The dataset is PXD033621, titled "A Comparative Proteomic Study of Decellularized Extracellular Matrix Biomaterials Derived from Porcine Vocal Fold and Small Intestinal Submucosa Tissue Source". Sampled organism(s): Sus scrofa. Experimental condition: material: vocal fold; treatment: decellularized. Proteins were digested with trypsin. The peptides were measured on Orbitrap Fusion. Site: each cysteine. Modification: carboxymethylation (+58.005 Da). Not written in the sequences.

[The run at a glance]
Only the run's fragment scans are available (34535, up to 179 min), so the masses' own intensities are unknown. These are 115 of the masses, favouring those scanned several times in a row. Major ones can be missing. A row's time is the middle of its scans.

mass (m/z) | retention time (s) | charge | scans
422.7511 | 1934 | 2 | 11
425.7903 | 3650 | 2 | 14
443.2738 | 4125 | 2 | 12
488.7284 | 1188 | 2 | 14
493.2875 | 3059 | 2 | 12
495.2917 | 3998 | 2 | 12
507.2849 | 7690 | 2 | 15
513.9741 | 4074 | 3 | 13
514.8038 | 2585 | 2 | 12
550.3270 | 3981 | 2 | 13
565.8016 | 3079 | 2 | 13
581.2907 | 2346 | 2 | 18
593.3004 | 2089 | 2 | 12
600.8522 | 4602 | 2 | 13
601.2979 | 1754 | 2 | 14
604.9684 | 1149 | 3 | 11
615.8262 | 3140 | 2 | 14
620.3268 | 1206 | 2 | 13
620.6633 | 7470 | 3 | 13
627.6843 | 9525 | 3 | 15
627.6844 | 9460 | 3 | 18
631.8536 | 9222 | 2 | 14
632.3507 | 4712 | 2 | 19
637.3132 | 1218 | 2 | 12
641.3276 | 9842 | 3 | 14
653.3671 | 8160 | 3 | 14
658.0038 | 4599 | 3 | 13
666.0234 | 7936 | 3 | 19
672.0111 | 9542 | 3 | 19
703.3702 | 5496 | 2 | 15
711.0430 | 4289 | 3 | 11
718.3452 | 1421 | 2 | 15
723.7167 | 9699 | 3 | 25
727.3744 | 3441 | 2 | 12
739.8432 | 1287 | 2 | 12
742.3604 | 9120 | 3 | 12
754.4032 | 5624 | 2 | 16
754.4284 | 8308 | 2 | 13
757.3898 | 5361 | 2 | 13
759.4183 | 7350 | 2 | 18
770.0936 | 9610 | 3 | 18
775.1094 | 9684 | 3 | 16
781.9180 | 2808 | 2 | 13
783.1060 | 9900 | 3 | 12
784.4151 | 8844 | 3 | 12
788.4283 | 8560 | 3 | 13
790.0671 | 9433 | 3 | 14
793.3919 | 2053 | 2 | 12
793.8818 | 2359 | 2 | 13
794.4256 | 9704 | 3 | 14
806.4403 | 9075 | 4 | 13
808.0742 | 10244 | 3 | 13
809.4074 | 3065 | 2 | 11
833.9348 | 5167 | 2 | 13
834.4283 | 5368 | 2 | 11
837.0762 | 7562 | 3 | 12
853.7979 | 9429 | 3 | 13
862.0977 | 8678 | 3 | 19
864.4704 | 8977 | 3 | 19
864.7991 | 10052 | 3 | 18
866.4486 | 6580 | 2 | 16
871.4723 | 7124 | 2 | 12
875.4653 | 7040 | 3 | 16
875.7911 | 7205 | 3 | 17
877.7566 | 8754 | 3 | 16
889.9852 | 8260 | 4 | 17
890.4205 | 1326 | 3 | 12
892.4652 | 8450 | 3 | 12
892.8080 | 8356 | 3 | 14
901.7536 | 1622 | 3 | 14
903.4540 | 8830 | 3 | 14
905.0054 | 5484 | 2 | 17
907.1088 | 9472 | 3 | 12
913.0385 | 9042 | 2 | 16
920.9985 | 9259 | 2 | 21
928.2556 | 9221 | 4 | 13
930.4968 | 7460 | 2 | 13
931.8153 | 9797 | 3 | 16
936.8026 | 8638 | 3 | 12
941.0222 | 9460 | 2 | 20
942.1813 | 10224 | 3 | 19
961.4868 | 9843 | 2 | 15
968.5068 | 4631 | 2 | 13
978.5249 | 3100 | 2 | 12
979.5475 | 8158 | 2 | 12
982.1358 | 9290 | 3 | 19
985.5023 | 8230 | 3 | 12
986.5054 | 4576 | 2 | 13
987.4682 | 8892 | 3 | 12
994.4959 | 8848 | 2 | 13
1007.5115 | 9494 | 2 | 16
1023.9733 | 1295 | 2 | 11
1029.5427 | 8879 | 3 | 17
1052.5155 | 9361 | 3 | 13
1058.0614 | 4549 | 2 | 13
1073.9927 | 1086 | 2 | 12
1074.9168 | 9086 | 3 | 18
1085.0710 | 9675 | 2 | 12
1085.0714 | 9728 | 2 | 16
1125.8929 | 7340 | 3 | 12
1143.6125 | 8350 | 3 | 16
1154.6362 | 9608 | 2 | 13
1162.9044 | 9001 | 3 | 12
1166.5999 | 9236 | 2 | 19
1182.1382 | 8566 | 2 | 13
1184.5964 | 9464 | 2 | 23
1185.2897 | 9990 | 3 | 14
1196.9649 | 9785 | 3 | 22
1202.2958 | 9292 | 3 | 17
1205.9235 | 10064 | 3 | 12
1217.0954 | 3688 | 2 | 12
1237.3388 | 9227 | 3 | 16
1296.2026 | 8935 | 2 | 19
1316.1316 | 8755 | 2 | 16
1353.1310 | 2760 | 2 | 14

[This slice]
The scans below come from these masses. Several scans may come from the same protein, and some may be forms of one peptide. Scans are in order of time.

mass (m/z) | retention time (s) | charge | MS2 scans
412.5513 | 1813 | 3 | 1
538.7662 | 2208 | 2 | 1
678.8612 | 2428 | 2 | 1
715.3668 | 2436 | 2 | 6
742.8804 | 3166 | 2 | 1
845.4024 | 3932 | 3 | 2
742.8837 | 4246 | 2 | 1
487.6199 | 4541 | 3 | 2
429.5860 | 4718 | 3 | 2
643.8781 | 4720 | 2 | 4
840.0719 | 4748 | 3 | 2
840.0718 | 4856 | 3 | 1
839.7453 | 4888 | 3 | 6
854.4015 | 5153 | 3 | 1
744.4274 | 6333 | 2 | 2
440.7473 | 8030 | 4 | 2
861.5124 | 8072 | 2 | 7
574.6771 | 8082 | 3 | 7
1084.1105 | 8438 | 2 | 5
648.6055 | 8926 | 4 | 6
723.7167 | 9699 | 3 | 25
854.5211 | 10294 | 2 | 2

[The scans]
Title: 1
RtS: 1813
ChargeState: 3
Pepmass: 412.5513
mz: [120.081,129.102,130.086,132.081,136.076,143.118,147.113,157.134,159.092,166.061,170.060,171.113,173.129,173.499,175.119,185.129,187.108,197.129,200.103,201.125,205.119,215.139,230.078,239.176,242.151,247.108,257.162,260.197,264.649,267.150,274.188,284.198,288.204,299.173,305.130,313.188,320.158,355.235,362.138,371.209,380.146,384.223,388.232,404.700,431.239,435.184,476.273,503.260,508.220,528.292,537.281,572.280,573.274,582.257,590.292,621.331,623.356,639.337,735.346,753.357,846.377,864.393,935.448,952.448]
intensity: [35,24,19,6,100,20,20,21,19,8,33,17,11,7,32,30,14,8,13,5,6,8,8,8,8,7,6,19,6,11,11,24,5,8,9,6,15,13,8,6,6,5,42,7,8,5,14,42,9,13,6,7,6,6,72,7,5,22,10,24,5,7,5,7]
Leading candidate: IAVAQYSDNVR (99%)
What each peak is:
- immonium Y, 136.076
- int AV-CO, 143.118
- a2, 157.134
- int AV, 171.113
- y1, 175.119
- b2, 185.129
- int AQ, 200.103
- int DN, 230.078
- int AVA, 242.151
- y2-NH3, 257.162
- y2, 274.188
- b3, 284.198
- int VAQ, 299.173
- b4, 355.235
- y3-NH3, 371.209
- y3, 388.232
- y4, 503.260
- y5-H2O, 572.280
- y5, 590.292
- y6-H2O, 735.346
- y6, 753.357
- y7-NH3, 864.393
- y8, 952.448

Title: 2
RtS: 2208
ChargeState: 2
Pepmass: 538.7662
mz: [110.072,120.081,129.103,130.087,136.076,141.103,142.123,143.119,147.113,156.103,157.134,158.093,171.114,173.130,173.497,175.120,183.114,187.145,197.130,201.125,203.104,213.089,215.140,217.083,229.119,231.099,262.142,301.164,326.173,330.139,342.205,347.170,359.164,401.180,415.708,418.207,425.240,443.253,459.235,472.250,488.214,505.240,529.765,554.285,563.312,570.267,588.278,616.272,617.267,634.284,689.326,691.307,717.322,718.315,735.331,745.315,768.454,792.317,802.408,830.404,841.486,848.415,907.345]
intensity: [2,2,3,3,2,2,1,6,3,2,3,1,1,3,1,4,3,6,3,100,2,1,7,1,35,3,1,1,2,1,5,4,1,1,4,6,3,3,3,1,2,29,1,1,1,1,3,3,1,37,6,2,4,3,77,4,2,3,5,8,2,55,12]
Leading candidate: DILTESAGS[+27.9949]R (90%)
What each peak is:
- y1-NH3, 158.093
- y1, 175.120
- int LT-CO, 187.145
- int LT-H2O, 197.130
- a2, 201.125
- int TE-CO, 203.104
- int TE-H2O, 213.089
- int LT, 215.140
- int ES, 217.083
- b2, 229.119
- int TE, 231.099
- y3-NH3, 330.139
- b3, 342.205
- y3, 347.170
- y7-H2O²⁺, 359.164
- y4-NH3, 401.180
- y8-H2O²⁺, 415.708
- y4, 418.207
- b4-H2O, 425.240
- b4, 443.253
- y9-H2O²⁺, 472.250
- y5-NH3, 488.214
- y5, 505.240
- parent-H2O²⁺, 529.765
- b5-H2O, 554.285
- y6-H2O, 616.272
- y6, 634.284
- y7-H2O, 717.322
- y7, 735.331
- y8-H2O, 830.404
- y8, 848.415

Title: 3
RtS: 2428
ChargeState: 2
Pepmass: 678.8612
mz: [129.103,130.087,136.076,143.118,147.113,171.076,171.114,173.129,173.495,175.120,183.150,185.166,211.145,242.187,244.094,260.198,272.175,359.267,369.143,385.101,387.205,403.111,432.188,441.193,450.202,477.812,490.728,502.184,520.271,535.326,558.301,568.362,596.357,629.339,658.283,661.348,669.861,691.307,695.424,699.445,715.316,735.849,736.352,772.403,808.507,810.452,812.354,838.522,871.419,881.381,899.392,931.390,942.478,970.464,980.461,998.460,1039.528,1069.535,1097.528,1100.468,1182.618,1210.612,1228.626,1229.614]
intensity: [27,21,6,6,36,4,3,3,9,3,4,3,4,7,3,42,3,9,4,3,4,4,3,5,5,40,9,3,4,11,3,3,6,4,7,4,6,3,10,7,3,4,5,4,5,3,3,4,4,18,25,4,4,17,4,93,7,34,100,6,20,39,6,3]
Leading candidate: [+27.9949]-SGDDVRGPSVVLK (55%) or S[+27.9949]GDDVRGPSVVLK (25%)
Too few site-determining ions to place the modification firmly.
What each peak is (best match):
- y1-H2O, 129.103
- y1-NH3, 130.087
- y1, 147.113
- y2-H2O, 242.187
- y2, 260.198
- y3, 359.267
- b4-H2O, 385.101
- b4, 403.111
- b9-H2O²⁺, 441.193
- b9²⁺, 450.202
- y9²⁺, 477.812
- b10-H2O²⁺, 490.728
- b5, 502.184
- y10²⁺, 535.326
- b6, 658.283
- parent-H2O²⁺, 669.861
- y7, 699.445
- b8, 812.354
- y8-NH3, 838.522
- b9-H2O, 881.381
- b9, 899.392
- a10, 970.464
- b10, 998.460
- a11, 1069.535
- b11, 1097.528
- a12, 1182.618
- b12, 1210.612

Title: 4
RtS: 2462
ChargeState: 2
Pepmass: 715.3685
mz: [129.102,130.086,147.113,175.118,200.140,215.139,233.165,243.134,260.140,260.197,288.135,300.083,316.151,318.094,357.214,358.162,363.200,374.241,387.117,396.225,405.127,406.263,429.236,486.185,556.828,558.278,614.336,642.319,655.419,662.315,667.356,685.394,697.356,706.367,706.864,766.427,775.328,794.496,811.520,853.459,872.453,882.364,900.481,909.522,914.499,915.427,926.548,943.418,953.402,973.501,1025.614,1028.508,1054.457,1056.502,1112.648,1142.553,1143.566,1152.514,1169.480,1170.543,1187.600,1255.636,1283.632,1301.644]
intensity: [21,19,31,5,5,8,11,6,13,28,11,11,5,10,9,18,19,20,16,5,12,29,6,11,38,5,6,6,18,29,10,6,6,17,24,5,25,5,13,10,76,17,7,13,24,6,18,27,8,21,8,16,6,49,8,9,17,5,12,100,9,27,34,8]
Leading candidate: [+27.9949]-SSDSVDRPALNLK (65%) or S[+27.9949]SDSVDRPALNLK (10%) or SS[+27.9949]DSVDRPALNLK (10%)
Too few site-determining ions to place the modification firmly.
What each peak is (best match):
- y1-H2O, 129.102
- y1-NH3, 130.086
- y1, 147.113
- y2, 260.197
- b3-H2O, 300.083
- b3, 318.094
- y3-NH3, 357.214
- y3, 374.241
- b4-H2O, 387.117
- int PALN, 396.225
- b4, 405.127
- y7²⁺, 406.263
- b5-H2O, 486.185
- y10²⁺, 556.828
- y11²⁺, 614.336
- b12²⁺, 642.319
- y6, 655.419
- parent-H2O²⁺, 706.367
- parent-NH3²⁺, 706.864
- b7, 775.328
- y7-NH3, 794.496
- y7, 811.520
- y8-NH3, 909.522
- a9, 915.427
- y8, 926.548
- b9, 943.418
- y9, 1025.614
- a10, 1028.508
- b10, 1056.502
- y10, 1112.648
- a11, 1142.553
- b11, 1170.543
- a12, 1255.636
- b12, 1283.632

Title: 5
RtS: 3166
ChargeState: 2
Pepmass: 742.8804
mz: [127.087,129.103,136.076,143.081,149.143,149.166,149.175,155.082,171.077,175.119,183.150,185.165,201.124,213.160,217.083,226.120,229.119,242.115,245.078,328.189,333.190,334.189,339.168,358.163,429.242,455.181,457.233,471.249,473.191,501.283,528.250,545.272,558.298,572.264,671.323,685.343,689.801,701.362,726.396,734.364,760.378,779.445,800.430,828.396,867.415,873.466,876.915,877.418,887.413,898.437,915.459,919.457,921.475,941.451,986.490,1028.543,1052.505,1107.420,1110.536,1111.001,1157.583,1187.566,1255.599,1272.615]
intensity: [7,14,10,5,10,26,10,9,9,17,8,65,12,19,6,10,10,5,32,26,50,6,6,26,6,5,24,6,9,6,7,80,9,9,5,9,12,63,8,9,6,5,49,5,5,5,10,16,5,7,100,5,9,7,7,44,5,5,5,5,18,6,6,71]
Leading candidate: VIDELDVK[+27.9949]PDGTR (90%)
What each peak is:
- y1, 175.119
- a2, 185.165
- int ID-CO, 201.124
- b2, 213.160
- int DE-CO, 217.083
- int ID, 229.119
- int DE, 245.078
- b3, 328.189
- y3, 333.190
- int IDE, 358.163
- b4, 457.233
- int IDEL, 471.249
- int DELD, 473.191
- y5-NH3, 528.250
- y5, 545.272
- b6, 685.343
- y6, 701.362
- y7, 800.430
- y8-NH3, 898.437
- y8, 915.459
- y9, 1028.543
- y10, 1157.583
- y11-NH3, 1255.599
- y11, 1272.615

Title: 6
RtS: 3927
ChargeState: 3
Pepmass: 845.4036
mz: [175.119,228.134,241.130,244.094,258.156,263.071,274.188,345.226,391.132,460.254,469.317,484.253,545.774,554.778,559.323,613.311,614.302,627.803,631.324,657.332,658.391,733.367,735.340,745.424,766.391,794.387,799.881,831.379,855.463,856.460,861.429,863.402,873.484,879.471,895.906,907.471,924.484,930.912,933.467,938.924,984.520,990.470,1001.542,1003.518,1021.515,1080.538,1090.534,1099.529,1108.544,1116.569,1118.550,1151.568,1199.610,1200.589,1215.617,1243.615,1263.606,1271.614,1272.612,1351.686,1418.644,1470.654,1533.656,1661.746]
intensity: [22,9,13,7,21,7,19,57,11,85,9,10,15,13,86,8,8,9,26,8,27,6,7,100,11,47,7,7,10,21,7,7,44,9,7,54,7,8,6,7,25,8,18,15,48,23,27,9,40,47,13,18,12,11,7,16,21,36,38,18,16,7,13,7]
Leading candidate: TRPEFYLNSYM[+15.9949]DQQSVVN[+0.9840]AVR (99%)
What each peak is:
- y1, 175.119
- int LN, 228.134
- b2-NH3, 241.130
- int DQ, 244.094
- b2, 258.156
- int M[+15.9949]D, 263.071
- y2, 274.188
- y3, 345.226
- int M[+15.9949]DQ, 391.132
- y4, 460.254
- b4, 484.253
- b9-H2O²⁺, 545.774
- b9²⁺, 554.778
- y5, 559.323
- b5-H2O, 613.311
- b5-NH3, 614.302
- b10-NH3²⁺, 627.803
- b5, 631.324
- y6, 658.391
- y7, 745.424
- a6, 766.391
- b6, 794.387
- b13²⁺, 831.379
- y8-H2O, 855.463
- y8-NH3, 856.460
- y8, 873.484
- a7, 879.471
- b7, 907.471
- b15²⁺, 938.924
- y9-NH3, 984.520
- y9, 1001.542
- b8, 1021.515
- b9-H2O, 1090.534
- b9, 1108.544
- y10, 1116.569
- y11-CH4SO, 1199.610
- a10, 1243.615
- y11, 1263.606
- b10, 1271.614
- b10 iso1, 1272.612
- b11, 1418.644
- b13, 1661.746

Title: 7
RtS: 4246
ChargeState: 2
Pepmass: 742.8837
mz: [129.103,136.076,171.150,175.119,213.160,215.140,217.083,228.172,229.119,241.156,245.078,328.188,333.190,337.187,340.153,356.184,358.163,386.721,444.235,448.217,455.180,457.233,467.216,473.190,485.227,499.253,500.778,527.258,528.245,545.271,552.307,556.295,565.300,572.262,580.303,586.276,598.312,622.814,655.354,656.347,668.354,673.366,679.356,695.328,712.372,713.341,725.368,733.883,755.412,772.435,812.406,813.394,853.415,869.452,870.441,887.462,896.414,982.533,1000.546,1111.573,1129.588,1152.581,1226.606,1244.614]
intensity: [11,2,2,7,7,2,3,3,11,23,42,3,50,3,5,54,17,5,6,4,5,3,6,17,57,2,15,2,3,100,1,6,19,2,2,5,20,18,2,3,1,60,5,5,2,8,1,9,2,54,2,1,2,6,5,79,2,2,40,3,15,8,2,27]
The same precursor as scan 5, but 18 min later. A modification may sit on another residue here, which would move the fragments between the two sites. Shared peaks include scan 5's y1, y3 and y5.
Leading candidate: [+27.9949]-VIDELDVKPDGTR (85%)
What each peak is:
- y1, 175.119
- a2, 213.160
- int DE-CO, 217.083
- int VK, 228.172
- int ID, 229.119
- b2, 241.156
- int DE, 245.078
- a3, 328.188
- y3, 333.190
- y6²⁺, 337.187
- int IDE-H2O, 340.153
- b3, 356.184
- int IDE, 358.163
- y7²⁺, 386.721
- y8²⁺, 444.235
- y4, 448.217
- a4, 457.233
- b4-H2O, 467.216
- int DELD, 473.190
- b4, 485.227
- y9²⁺, 500.778
- y5-H2O, 527.258
- y5-NH3, 528.245
- y5, 545.271
- y10-H2O²⁺, 556.295
- y10²⁺, 565.300
- b5-H2O, 580.303
- b5, 598.312
- y11²⁺, 622.814
- y6-H2O, 655.354
- y6, 673.366
- y12²⁺, 679.356
- b6-H2O, 695.328
- b6, 713.341
- parent-H2O²⁺, 733.883
- y7-NH3, 755.412
- y7, 772.435
- b7, 812.406
- y8-H2O, 869.452
- y8-NH3, 870.441
- y8, 887.462
- y9-H2O, 982.533
- y9, 1000.546
- y10-H2O, 1111.573
- y10, 1129.588
- b10, 1152.581
- y11-H2O, 1226.606
- y11, 1244.614

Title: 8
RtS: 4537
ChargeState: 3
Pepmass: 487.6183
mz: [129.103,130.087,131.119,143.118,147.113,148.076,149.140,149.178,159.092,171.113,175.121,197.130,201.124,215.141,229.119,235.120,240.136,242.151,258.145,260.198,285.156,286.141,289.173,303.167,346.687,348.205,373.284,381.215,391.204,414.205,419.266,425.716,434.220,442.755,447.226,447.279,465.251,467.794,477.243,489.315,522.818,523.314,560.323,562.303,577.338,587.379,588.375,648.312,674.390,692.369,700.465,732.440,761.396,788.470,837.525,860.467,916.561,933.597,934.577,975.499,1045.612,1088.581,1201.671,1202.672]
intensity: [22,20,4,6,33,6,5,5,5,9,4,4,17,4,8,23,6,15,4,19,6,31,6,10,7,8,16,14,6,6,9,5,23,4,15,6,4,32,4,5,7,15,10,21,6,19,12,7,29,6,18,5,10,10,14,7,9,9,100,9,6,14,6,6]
Leading candidate: IGDLQPHIVN[+0.9840]LLK (98%)
What each peak is:
- y1-H2O, 129.103
- y1-NH3, 130.087
- a2, 143.118
- y1, 147.113
- b2, 171.113
- int DL-CO, 201.124
- int DL, 229.119
- int PH, 235.120
- int LQ, 242.151
- a3, 258.145
- y2, 260.198
- b3, 286.141
- int PHI, 348.205
- y3, 373.284
- b4-H2O, 381.215
- y7²⁺, 419.266
- int HIVN[+0.9840], 465.251
- y8²⁺, 467.794
- y9-NH3²⁺, 523.314
- int PHIVN[+0.9840], 562.303
- y5, 587.379
- y12²⁺, 674.390
- y6, 700.465
- b7, 761.396
- y7, 837.525
- y8, 934.577
- y9-NH3, 1045.612
- b10, 1088.581
- b11, 1201.671
- b11 iso1, 1202.672

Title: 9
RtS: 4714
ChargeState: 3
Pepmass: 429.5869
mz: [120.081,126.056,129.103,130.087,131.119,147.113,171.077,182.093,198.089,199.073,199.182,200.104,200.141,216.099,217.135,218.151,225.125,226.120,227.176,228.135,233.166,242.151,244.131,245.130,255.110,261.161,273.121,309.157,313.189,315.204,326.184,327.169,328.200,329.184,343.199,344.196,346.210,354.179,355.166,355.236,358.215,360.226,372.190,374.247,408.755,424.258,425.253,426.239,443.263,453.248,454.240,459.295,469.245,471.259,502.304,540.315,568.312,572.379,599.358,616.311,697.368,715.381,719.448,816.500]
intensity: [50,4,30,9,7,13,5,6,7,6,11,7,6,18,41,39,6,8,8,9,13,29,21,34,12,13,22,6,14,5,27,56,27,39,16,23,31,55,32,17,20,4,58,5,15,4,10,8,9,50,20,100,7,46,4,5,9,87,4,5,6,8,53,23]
Leading candidate: QSGVVPFILQAK (99%)
What each peak is:
- immonium F, 120.081
- y1-H2O, 129.103
- y1-NH3, 130.087
- y1, 147.113
- b2-H2O, 198.089
- b2-NH3, 199.073
- int IL-CO, 199.182
- int QA, 200.104
- y2-H2O, 200.141
- b2, 216.099
- int PF-CO, 217.135
- y2, 218.151
- int SGV-H2O, 226.120
- int IL, 227.176
- int FI-CO, 233.166
- int LQ, 242.151
- int SGV, 244.131
- int PF, 245.130
- b3-H2O, 255.110
- int FI, 261.161
- b3, 273.121
- int LQA, 313.189
- y3-H2O, 328.200
- y3-NH3, 329.184
- int SGVV, 343.199
- a4, 344.196
- y3, 346.210
- b4-H2O, 354.179
- b4-NH3, 355.166
- int ILQ, 355.236
- int PFI, 358.215
- y6²⁺, 360.226
- b4, 372.190
- int FIL, 374.247
- y7²⁺, 408.755
- a5, 443.263
- b5-H2O, 453.248
- y4, 459.295
- b5, 471.259
- int FILQ, 502.304
- a6, 540.315
- b6, 568.312
- y5, 572.379
- int PFILQ, 599.358
- b7-H2O, 697.368
- b7, 715.381
- y6, 719.448
- y7, 816.500

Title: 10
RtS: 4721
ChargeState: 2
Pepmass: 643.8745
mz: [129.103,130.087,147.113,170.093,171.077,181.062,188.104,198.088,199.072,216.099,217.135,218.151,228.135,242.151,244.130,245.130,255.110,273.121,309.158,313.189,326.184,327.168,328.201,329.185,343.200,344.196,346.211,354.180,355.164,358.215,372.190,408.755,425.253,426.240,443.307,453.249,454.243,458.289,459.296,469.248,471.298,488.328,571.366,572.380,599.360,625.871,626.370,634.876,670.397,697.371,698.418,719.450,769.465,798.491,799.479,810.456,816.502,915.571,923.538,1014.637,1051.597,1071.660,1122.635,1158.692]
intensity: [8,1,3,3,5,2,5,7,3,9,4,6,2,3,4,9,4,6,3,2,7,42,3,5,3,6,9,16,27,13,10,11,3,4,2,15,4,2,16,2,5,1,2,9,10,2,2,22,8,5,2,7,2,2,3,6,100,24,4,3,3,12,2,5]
The same neutral mass as scan 9, in a different charge state and at about the same time. The peaks in common include scan 9's y1, y2, y3, y4, y5, y6, y7 and y7²⁺.
Leading candidate: QSGVVPFILQAK (99%)
What each peak is:
- y1-H2O, 129.103
- y1-NH3, 130.087
- y1, 147.113
- a2, 188.104
- b2-H2O, 198.088
- b2-NH3, 199.072
- b2, 216.099
- int PF-CO, 217.135
- y2, 218.151
- int LQ, 242.151
- int SGV, 244.130
- int PF, 245.130
- b3-H2O, 255.110
- b3, 273.121
- int LQA, 313.189
- y3-H2O, 328.201
- y3-NH3, 329.185
- int SGVV, 343.200
- a4, 344.196
- y3, 346.211
- b4-H2O, 354.180
- b4-NH3, 355.164
- int PFI, 358.215
- b4, 372.190
- y7²⁺, 408.755
- b5-H2O, 453.249
- y8²⁺, 458.289
- y4, 459.296
- int PFIL, 471.298
- y5, 572.380
- int PFILQ, 599.360
- parent-H2O²⁺, 634.876
- int PFILQA, 670.397
- b7-H2O, 697.371
- y6, 719.450
- y7-NH3, 799.479
- b8-H2O, 810.456
- y7, 816.502
- y8, 915.571
- b9-H2O, 923.538
- y9, 1014.637
- b10-H2O, 1051.597
- y10, 1071.660
- b11-H2O, 1122.635
- y11, 1158.692

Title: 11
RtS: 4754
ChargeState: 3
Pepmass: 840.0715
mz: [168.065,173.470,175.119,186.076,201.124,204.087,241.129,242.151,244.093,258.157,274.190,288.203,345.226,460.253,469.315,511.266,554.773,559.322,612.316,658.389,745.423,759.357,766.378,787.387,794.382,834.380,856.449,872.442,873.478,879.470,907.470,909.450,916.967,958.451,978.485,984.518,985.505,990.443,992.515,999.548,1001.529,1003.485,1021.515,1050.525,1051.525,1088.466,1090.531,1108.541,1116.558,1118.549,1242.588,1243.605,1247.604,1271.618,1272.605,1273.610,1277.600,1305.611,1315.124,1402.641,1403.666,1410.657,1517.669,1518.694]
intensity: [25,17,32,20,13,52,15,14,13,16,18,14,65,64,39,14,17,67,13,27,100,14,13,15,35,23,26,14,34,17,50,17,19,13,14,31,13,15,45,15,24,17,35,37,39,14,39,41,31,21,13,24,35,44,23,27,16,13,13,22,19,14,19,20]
Relative to scan 6, the neutral mass is about 16.00 Da lighter. Shared peaks include scan 6's y3, y4, y5, y6, y7, y8, y9 and y10. Moved by the same mass: scan 6's b11 to 1402.641, y11 to 1247.604.
Leading candidate: TRPEFYLNSYMDQQSVVN[+0.9840]AVR (99%)
What each peak is:
- y1, 175.119
- b2-NH3, 241.129
- int DQ, 244.093
- b2, 258.157
- y2, 274.190
- y3, 345.226
- y4, 460.253
- b8²⁺, 511.266
- b9²⁺, 554.773
- y5, 559.322
- y6, 658.389
- y7, 745.423
- b6, 794.382
- y8-NH3, 856.449
- y8, 873.478
- a7, 879.470
- b7, 907.470
- y9-NH3, 984.518
- y9, 1001.529
- b8-H2O, 1003.485
- b8, 1021.515
- b9-H2O, 1090.531
- b9, 1108.541
- y10, 1116.558
- a10, 1243.605
- y11, 1247.604
- b10, 1271.618
- b11, 1402.641
- y12, 1410.657
- b12, 1517.669

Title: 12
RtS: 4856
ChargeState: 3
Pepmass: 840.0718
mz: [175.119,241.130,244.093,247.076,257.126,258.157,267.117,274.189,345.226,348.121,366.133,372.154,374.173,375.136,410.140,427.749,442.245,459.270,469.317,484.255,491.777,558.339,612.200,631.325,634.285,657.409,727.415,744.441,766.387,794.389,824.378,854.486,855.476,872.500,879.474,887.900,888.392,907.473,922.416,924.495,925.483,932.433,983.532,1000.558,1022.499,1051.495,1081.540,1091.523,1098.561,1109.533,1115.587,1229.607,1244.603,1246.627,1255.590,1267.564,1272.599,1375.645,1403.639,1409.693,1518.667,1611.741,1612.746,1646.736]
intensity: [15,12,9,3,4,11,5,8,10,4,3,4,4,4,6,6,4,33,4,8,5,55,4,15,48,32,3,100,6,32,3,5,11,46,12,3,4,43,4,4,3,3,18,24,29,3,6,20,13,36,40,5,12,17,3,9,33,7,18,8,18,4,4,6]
The same precursor as scan 11, but 2 min later. A modification may sit on another residue here, which would move the fragments between the two sites. Shared peaks include scan 11's b2, b6, b7, y1, y2 and y3.
Leading candidate: TRPEFYLN[+0.9840]SYMDQQSVVNAVR (99%)
What each peak is:
- y1, 175.119
- b2-NH3, 241.130
- int DQ, 244.093
- int MD, 247.076
- int QQ, 257.126
- b2, 258.157
- y2, 274.189
- y3, 345.226
- int N[+0.9840]SY-H2O, 348.121
- int N[+0.9840]SY, 366.133
- int DQQ, 372.154
- int PEF, 374.173
- int MDQ, 375.136
- int YMD, 410.140
- y8-H2O²⁺, 427.749
- y4-NH3, 442.245
- y4, 459.270
- b4, 484.255
- y9-H2O²⁺, 491.777
- y5, 558.339
- b5, 631.325
- y6, 657.409
- y7-NH3, 727.415
- y7, 744.441
- b6, 794.389
- y8-H2O, 854.486
- y8-NH3, 855.476
- y8, 872.500
- a7, 879.474
- b14²⁺, 887.900
- b7, 907.473
- y9-NH3, 983.532
- y9, 1000.558
- b8, 1022.499
- a9, 1081.540
- b9-H2O, 1091.523
- y10-NH3, 1098.561
- b9, 1109.533
- y10, 1115.587
- y11-NH3, 1229.607
- a10, 1244.603
- y11, 1246.627
- b10, 1272.599
- a11, 1375.645
- b11, 1403.639
- y12, 1409.693
- b12, 1518.667
- y14, 1611.741
- y14 iso1, 1612.746
- b13, 1646.736

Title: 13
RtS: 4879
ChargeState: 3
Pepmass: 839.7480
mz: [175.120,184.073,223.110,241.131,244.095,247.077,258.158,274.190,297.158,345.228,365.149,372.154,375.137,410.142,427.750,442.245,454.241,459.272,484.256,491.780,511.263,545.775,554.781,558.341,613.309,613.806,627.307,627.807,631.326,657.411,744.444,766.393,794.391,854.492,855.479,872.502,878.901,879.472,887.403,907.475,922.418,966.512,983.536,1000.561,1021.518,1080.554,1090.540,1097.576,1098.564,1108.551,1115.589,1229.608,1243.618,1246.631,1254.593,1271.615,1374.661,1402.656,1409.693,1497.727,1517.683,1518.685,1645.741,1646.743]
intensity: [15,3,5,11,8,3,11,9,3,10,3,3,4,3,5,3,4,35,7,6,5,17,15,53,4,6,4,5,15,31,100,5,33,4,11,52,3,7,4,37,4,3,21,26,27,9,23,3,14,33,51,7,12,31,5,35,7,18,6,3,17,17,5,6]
Relative to scan 11, the neutral mass is about 0.97 Da lighter. The peaks in common include scan 11's b9, b9²⁺, b10, b11, b12, y1, y2 and y3. Shifted by that mass: that scan's y4 to 459.272, y5 to 558.341, y6 to 657.411, y7 to 744.444, y8 to 872.502.
Leading candidate: TRPEFYLNSYMDQQSVVNAVR (99%)
What each peak is:
- y1, 175.120
- b2-NH3, 241.131
- int DQ, 244.095
- int MD, 247.077
- b2, 258.158
- y2, 274.190
- y3, 345.228
- int NSY, 365.149
- int DQQ, 372.154
- int MDQ, 375.137
- int YMD, 410.142
- y8-H2O²⁺, 427.750
- y4-NH3, 442.245
- b7²⁺, 454.241
- y4, 459.272
- b4, 484.256
- y9-H2O²⁺, 491.780
- b8²⁺, 511.263
- b9-H2O²⁺, 545.775
- b9²⁺, 554.781
- y5, 558.341
- b5-H2O, 613.309
- b10-H2O²⁺, 627.307
- b10-H2O²⁺ iso1, 627.807
- b5, 631.326
- y6, 657.411
- y7, 744.444
- a6, 766.393
- b6, 794.391
- y8-H2O, 854.492
- y8-NH3, 855.479
- y8, 872.502
- b14-NH3²⁺, 878.901
- b14²⁺, 887.403
- b7, 907.475
- y9-NH3, 983.536
- y9, 1000.561
- b8, 1021.518
- a9, 1080.554
- b9-H2O, 1090.540
- y10-H2O, 1097.576
- y10-NH3, 1098.564
- b9, 1108.551
- y10, 1115.589
- y11-NH3, 1229.608
- a10, 1243.618
- y11, 1246.631
- b10-NH3, 1254.593
- b10, 1271.615
- a11, 1374.661
- b11, 1402.656
- y12, 1409.693
- b12, 1517.683
- b12 iso1, 1518.685
- b13, 1645.741
- b13 iso1, 1646.743

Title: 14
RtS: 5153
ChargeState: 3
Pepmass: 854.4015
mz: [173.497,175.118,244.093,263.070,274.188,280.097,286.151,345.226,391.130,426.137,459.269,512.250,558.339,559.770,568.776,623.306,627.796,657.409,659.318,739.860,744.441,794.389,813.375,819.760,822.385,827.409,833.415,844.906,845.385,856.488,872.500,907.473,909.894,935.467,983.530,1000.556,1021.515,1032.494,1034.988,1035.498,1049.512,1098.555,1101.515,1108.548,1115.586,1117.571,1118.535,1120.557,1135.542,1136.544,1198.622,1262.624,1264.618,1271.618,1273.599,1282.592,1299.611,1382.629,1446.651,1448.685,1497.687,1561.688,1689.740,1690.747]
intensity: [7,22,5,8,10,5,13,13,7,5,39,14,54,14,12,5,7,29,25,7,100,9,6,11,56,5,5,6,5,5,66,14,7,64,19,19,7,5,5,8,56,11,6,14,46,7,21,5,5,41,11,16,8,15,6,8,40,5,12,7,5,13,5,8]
Against scan 6, the neutral mass is about 26.99 Da heavier. The peaks in common include that scan's y1, y2 and y3.
Leading candidate: [+27.9949]-TRPEFYLNSYM[+15.9949]DQQSVVNAVR (70%) or T[+27.9949]RPEFYLNSYM[+15.9949]DQQSVVNAVR (15%)
Too few site-determining ions to place the modification firmly.
What each peak is (best match):
- y1, 175.118
- int DQ, 244.093
- int M[+15.9949]D, 263.070
- y2, 274.188
- b2, 286.151
- y3, 345.226
- int M[+15.9949]DQ, 391.130
- int YM[+15.9949]D, 426.137
- y4, 459.269
- b4, 512.250
- y5, 558.339
- b9-H2O²⁺, 559.770
- b9²⁺, 568.776
- y11-NH3²⁺, 623.306
- y6, 657.409
- b5, 659.318
- y7, 744.441
- a6, 794.389
- b6, 822.385
- y8, 872.500
- a7, 907.473
- b7, 935.467
- y9-NH3, 983.530
- y9, 1000.556
- a8, 1021.515
- b8-NH3, 1032.494
- b8, 1049.512
- y10-NH3, 1098.555
- a9, 1108.548
- y10, 1115.586
- b9-H2O, 1118.535
- b9, 1136.544
- y11-CH4SO, 1198.622
- y11, 1262.624
- a10, 1271.618
- b10-NH3, 1282.592
- b10, 1299.611
- b11, 1446.651
- b12, 1561.688
- b13, 1689.740
- b13 iso1, 1690.747

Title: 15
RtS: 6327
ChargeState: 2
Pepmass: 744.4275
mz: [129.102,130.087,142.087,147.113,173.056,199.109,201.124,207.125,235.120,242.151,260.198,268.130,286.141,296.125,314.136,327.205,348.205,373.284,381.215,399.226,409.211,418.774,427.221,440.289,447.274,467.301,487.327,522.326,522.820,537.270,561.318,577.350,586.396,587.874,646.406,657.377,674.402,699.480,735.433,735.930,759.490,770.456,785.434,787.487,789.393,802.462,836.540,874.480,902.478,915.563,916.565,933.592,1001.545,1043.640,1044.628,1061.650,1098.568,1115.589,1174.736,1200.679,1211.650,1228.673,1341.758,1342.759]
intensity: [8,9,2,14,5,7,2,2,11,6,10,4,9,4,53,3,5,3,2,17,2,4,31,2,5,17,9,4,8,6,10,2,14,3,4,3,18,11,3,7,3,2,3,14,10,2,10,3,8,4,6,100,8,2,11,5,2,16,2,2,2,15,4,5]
Against scan 8, the neutral mass is about 27.01 Da heavier. Shared peaks include that scan's y1, y2 and y3. Shifted by that mass: that scan's b10 to 1115.589, b11 to 1228.673.
Leading candidate: [+27.9949]-IGDLQPHIVNLLK (80%)
What each peak is:
- y1-H2O, 129.102
- y1-NH3, 130.087
- b1, 142.087
- y1, 147.113
- int GD, 173.056
- b2, 199.109
- int PH-CO, 207.125
- int PH, 235.120
- int LQ, 242.151
- y2, 260.198
- a3, 286.141
- b3-H2O, 296.125
- b3, 314.136
- int IVN, 327.205
- int PHI, 348.205
- y3, 373.284
- a4, 399.226
- b4-H2O, 409.211
- y7²⁺, 418.774
- b4, 427.221
- int IVNL, 440.289
- int PHIV, 447.274
- y8²⁺, 467.301
- y4, 487.327
- y9-NH3²⁺, 522.820
- b5-H2O, 537.270
- int PHIVN, 561.318
- y5, 586.396
- y10²⁺, 587.874
- int PHIVNL, 674.402
- y6, 699.480
- parent-H2O²⁺, 735.433
- parent-NH3²⁺, 735.930
- b7, 789.393
- y7, 836.540
- a8, 874.480
- b8, 902.478
- y8-NH3, 916.565
- y8, 933.592
- b9, 1001.545
- y9-NH3, 1044.628
- y9, 1061.650
- b10-NH3, 1098.568
- b10, 1115.589
- y10, 1174.736
- a11, 1200.679
- b11-NH3, 1211.650
- b11, 1228.673
- b12, 1341.758
- b12 iso1, 1342.759

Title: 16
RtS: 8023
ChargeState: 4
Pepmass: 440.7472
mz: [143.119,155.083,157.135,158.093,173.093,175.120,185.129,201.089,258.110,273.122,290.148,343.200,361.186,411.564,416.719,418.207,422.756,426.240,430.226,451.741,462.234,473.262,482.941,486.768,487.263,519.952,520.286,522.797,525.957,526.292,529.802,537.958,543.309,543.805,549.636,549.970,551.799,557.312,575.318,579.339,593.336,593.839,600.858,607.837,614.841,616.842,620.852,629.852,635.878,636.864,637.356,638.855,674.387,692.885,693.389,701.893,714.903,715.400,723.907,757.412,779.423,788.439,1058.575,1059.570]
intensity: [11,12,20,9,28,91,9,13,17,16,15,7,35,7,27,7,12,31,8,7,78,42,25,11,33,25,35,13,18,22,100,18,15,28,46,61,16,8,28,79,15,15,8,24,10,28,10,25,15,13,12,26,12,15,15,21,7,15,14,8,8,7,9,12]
Leading candidate: none found

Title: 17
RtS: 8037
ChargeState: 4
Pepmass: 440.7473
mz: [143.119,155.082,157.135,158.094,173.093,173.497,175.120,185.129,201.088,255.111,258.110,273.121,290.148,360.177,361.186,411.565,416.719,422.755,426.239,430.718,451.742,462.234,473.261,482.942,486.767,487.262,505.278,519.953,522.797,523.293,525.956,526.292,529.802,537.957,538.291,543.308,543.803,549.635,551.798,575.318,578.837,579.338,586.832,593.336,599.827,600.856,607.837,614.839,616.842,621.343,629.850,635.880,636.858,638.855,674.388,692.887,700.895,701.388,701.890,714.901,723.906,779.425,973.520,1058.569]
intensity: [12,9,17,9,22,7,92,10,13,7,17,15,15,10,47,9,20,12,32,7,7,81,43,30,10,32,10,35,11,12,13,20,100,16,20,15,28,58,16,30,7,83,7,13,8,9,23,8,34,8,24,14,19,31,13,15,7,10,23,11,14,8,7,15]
Leading candidate: no peptide assigned

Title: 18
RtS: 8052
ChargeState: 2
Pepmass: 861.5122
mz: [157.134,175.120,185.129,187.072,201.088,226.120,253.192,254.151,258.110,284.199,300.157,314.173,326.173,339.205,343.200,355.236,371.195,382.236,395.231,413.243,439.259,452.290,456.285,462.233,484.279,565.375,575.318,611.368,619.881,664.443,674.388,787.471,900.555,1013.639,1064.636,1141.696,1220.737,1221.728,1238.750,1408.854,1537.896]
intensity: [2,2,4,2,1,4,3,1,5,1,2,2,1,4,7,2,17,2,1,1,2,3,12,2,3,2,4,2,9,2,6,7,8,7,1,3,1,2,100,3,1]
Leading candidate: IAEGIPQLLIVLTADR (99%)
What each peak is:
- a2, 157.134
- y1, 175.120
- b2, 185.129
- int EG, 187.072
- int AE, 201.088
- int PQ, 226.120
- int AEG, 258.110
- int EGI, 300.157
- b3, 314.173
- int IPQ, 339.205
- a4, 343.200
- int QLL, 355.236
- b4, 371.195
- int IPQL, 452.290
- a5, 456.285
- y4, 462.233
- b5, 484.279
- int PQLLI, 565.375
- y5, 575.318
- y11-NH3²⁺, 611.368
- y11²⁺, 619.881
- int PQLLIV, 664.443
- y6, 674.388
- y7, 787.471
- y8, 900.555
- y9, 1013.639
- y10, 1141.696
- y11-H2O, 1220.737
- y11-NH3, 1221.728
- y11, 1238.750
- y13, 1408.854
- y14, 1537.896

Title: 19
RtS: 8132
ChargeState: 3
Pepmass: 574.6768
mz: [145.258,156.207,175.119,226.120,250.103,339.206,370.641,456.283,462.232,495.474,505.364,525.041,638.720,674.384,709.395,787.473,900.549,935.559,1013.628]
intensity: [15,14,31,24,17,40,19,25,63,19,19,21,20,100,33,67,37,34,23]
Same neutral mass as scan 18, at another charge. The peaks in common include that scan's y1, y4, y6, y7, y8 and y9.
Leading candidate: IAEGIPQLLIVLTADR (90%)
What each peak is:
- y1, 175.119
- int PQ, 226.120
- int IPQ, 339.206
- y4, 462.232
- y6, 674.384
- b7, 709.395
- y7, 787.473
- y8, 900.549
- b9, 935.559
- y9, 1013.628

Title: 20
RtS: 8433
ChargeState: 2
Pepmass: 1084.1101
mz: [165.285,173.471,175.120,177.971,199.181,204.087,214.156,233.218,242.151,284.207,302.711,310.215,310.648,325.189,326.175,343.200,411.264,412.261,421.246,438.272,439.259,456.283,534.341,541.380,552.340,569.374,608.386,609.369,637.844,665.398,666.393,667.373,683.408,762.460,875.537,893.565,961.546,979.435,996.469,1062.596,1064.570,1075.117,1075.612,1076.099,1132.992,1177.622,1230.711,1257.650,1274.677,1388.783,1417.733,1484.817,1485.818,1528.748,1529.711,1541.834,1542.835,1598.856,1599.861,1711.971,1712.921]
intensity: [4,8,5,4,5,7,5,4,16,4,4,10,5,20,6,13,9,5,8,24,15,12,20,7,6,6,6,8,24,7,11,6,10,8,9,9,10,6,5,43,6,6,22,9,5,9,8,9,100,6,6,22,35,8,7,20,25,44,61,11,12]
Leading candidate: QLTLLGGPIPN[+0.9840]TGAALDFVLR (98%)
What each peak is:
- y1, 175.120
- a2, 214.156
- b2, 242.151
- b3-H2O, 325.189
- b3-NH3, 326.175
- b3, 343.200
- b4-H2O, 438.272
- b4-NH3, 439.259
- b4, 456.283
- y4, 534.341
- b5-NH3, 552.340
- b5, 569.374
- b6-H2O, 608.386
- b6-NH3, 609.369
- y12²⁺, 637.844
- b7-H2O, 665.398
- b7-NH3, 666.393
- b7, 683.408
- y6, 762.460
- b9-H2O, 875.537
- y9, 961.546
- y10, 1062.596
- parent-H2O²⁺, 1075.117
- parent-NH3²⁺, 1075.612
- y11, 1177.622
- y12-NH3, 1257.650
- y12, 1274.677
- y14, 1484.817
- y14 iso1, 1485.818
- y15, 1541.834
- y15 iso1, 1542.835
- y16, 1598.856
- y16 iso1, 1599.861

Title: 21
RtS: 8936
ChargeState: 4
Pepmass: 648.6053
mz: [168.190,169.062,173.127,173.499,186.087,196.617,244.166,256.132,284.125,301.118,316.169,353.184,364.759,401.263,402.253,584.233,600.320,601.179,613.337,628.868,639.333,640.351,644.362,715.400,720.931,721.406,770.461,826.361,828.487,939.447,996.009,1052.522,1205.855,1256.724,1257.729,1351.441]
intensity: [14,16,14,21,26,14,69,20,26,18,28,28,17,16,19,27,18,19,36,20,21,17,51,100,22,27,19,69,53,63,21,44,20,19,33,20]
Leading candidate: NADPGELELIVPSPAFILAAESLPK (90%)
What each peak is:
- b2-NH3, 169.062
- b2, 186.087
- y2, 244.166
- int SPA, 256.132
- int ADP, 284.125
- b3, 301.118
- int PSPA, 353.184
- b6, 584.233
- int PSPAFI, 613.337
- y12²⁺, 628.868
- int PGELEL, 639.333
- y6, 644.362
- y7, 715.400
- b8, 826.361
- y8, 828.487
- b9, 939.447
- b10, 1052.522
- y12, 1256.724

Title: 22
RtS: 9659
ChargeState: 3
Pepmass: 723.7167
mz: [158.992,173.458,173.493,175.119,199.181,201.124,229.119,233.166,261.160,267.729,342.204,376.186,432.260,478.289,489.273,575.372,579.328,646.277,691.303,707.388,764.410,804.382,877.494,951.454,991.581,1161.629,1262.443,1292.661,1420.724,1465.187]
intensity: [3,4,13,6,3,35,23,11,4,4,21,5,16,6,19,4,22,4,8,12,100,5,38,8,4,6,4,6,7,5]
Leading candidate: DILFLFDGSGNLLGQFSAVR (99%)
What each peak is:
- y1, 175.119
- a2, 201.124
- b2, 229.119
- int LF-CO, 233.166
- int LF, 261.160
- b3, 342.204
- int LFD, 376.186
- y4, 432.260
- b4, 489.273
- y5, 579.328
- y6, 707.388
- y7, 764.410
- y8, 877.494
- b12, 1292.661
- y14, 1420.724

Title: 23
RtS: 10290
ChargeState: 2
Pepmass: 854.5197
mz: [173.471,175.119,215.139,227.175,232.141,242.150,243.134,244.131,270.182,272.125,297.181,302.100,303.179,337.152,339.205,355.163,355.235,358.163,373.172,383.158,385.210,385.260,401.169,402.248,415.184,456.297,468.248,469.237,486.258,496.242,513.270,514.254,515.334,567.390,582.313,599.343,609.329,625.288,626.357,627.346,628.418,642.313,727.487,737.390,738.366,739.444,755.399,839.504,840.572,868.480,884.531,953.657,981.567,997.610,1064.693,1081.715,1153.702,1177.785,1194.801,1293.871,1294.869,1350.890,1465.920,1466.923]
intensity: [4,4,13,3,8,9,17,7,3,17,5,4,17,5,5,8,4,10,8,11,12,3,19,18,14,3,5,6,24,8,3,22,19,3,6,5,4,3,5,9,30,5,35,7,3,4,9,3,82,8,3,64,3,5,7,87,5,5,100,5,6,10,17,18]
Leading candidate: IEDGVLQILVLLVAGR (99%)
What each peak is:
- y1, 175.119
- a2, 215.139
- int IL, 227.175
- y2, 232.141
- int LQ, 242.150
- b2, 243.134
- int GVL, 270.182
- int DGV, 272.125
- int EDG, 302.100
- y3, 303.179
- int LQI, 355.235
- b3, 358.163
- int DGVL, 385.210
- int EDGV, 401.169
- y4, 402.248
- b4, 415.184
- a5, 486.258
- b5-H2O, 496.242
- b5, 514.254
- y5, 515.334
- b6-H2O, 609.329
- y6, 628.418
- y7, 727.487
- b7-H2O, 737.390
- b7-NH3, 738.366
- b7, 755.399
- y8, 840.572
- b8, 868.480
- y9, 953.657
- b9, 981.567
- y10-NH3, 1064.693
- y10, 1081.715
- y11, 1194.801
- y12, 1293.871
- y12 iso1, 1294.869
- y13, 1350.890
- y14, 1465.920
- y14 iso1, 1466.923

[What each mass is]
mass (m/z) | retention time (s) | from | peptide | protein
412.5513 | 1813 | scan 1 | IAVAQYSDNVR | COL6A3
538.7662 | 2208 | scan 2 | DILTESAGS[+27.9949]R | COL6A3
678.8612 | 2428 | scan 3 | [+27.9949]-SGDDVRGPSVVLK (uncertain) | COL6A3, if the peptide is right
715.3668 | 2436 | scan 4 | [+27.9949]-SSDSVDRPALNLK (site uncertain) | COL6A3
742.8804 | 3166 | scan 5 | VIDELDVK[+27.9949]PDGTR | COL6A3
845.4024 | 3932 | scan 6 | TRPEFYLNSYM[+15.9949]DQQSVVN[+0.9840]AVR | COL6A3
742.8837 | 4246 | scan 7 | [+27.9949]-VIDELDVKPDGTR | COL6A3
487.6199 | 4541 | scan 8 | IGDLQPHIVN[+0.9840]LLK | COL6A3
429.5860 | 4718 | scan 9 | QSGVVPFILQAK | COL6A3
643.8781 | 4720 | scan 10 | QSGVVPFILQAK | COL6A3
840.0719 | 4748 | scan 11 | TRPEFYLNSYMDQQSVVN[+0.9840]AVR | COL6A3
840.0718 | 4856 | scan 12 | TRPEFYLN[+0.9840]SYMDQQSVVNAVR | COL6A3
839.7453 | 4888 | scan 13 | TRPEFYLNSYMDQQSVVNAVR | COL6A3
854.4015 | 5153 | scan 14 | [+27.9949]-TRPEFYLNSYM[+15.9949]DQQSVVNAVR (site uncertain) | COL6A3
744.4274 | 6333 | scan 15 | [+27.9949]-IGDLQPHIVNLLK (uncertain) | COL6A3, if the peptide is right
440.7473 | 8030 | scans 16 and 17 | unknown | -
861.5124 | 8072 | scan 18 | IAEGIPQLLIVLTADR | COL6A3
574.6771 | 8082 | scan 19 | IAEGIPQLLIVLTADR | COL6A3
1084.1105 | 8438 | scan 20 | QLTLLGGPIPN[+0.9840]TGAALDFVLR | COL6A3
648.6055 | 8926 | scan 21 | NADPGELELIVPSPAFILAAESLPK | COL6A3
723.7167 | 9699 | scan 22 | DILFLFDGSGNLLGQFSAVR | COL6A3
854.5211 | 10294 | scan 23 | IEDGVLQILVLLVAGR | COL6A3

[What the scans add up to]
- Scans 1, 2, 4, 5, 6, 7, 8, 9, 10, 11, 12, 13, 14, 18, 19, 20, 21, 22 and 23: 12 peptides of Collagen alpha-3(VI) chain (COL6A3, A0A8D1N6W3). These scans cover residues 630-649, 655-678, 729-807 and 869-936 of its 2917 residues. Scans 3 and 15 may belong here too.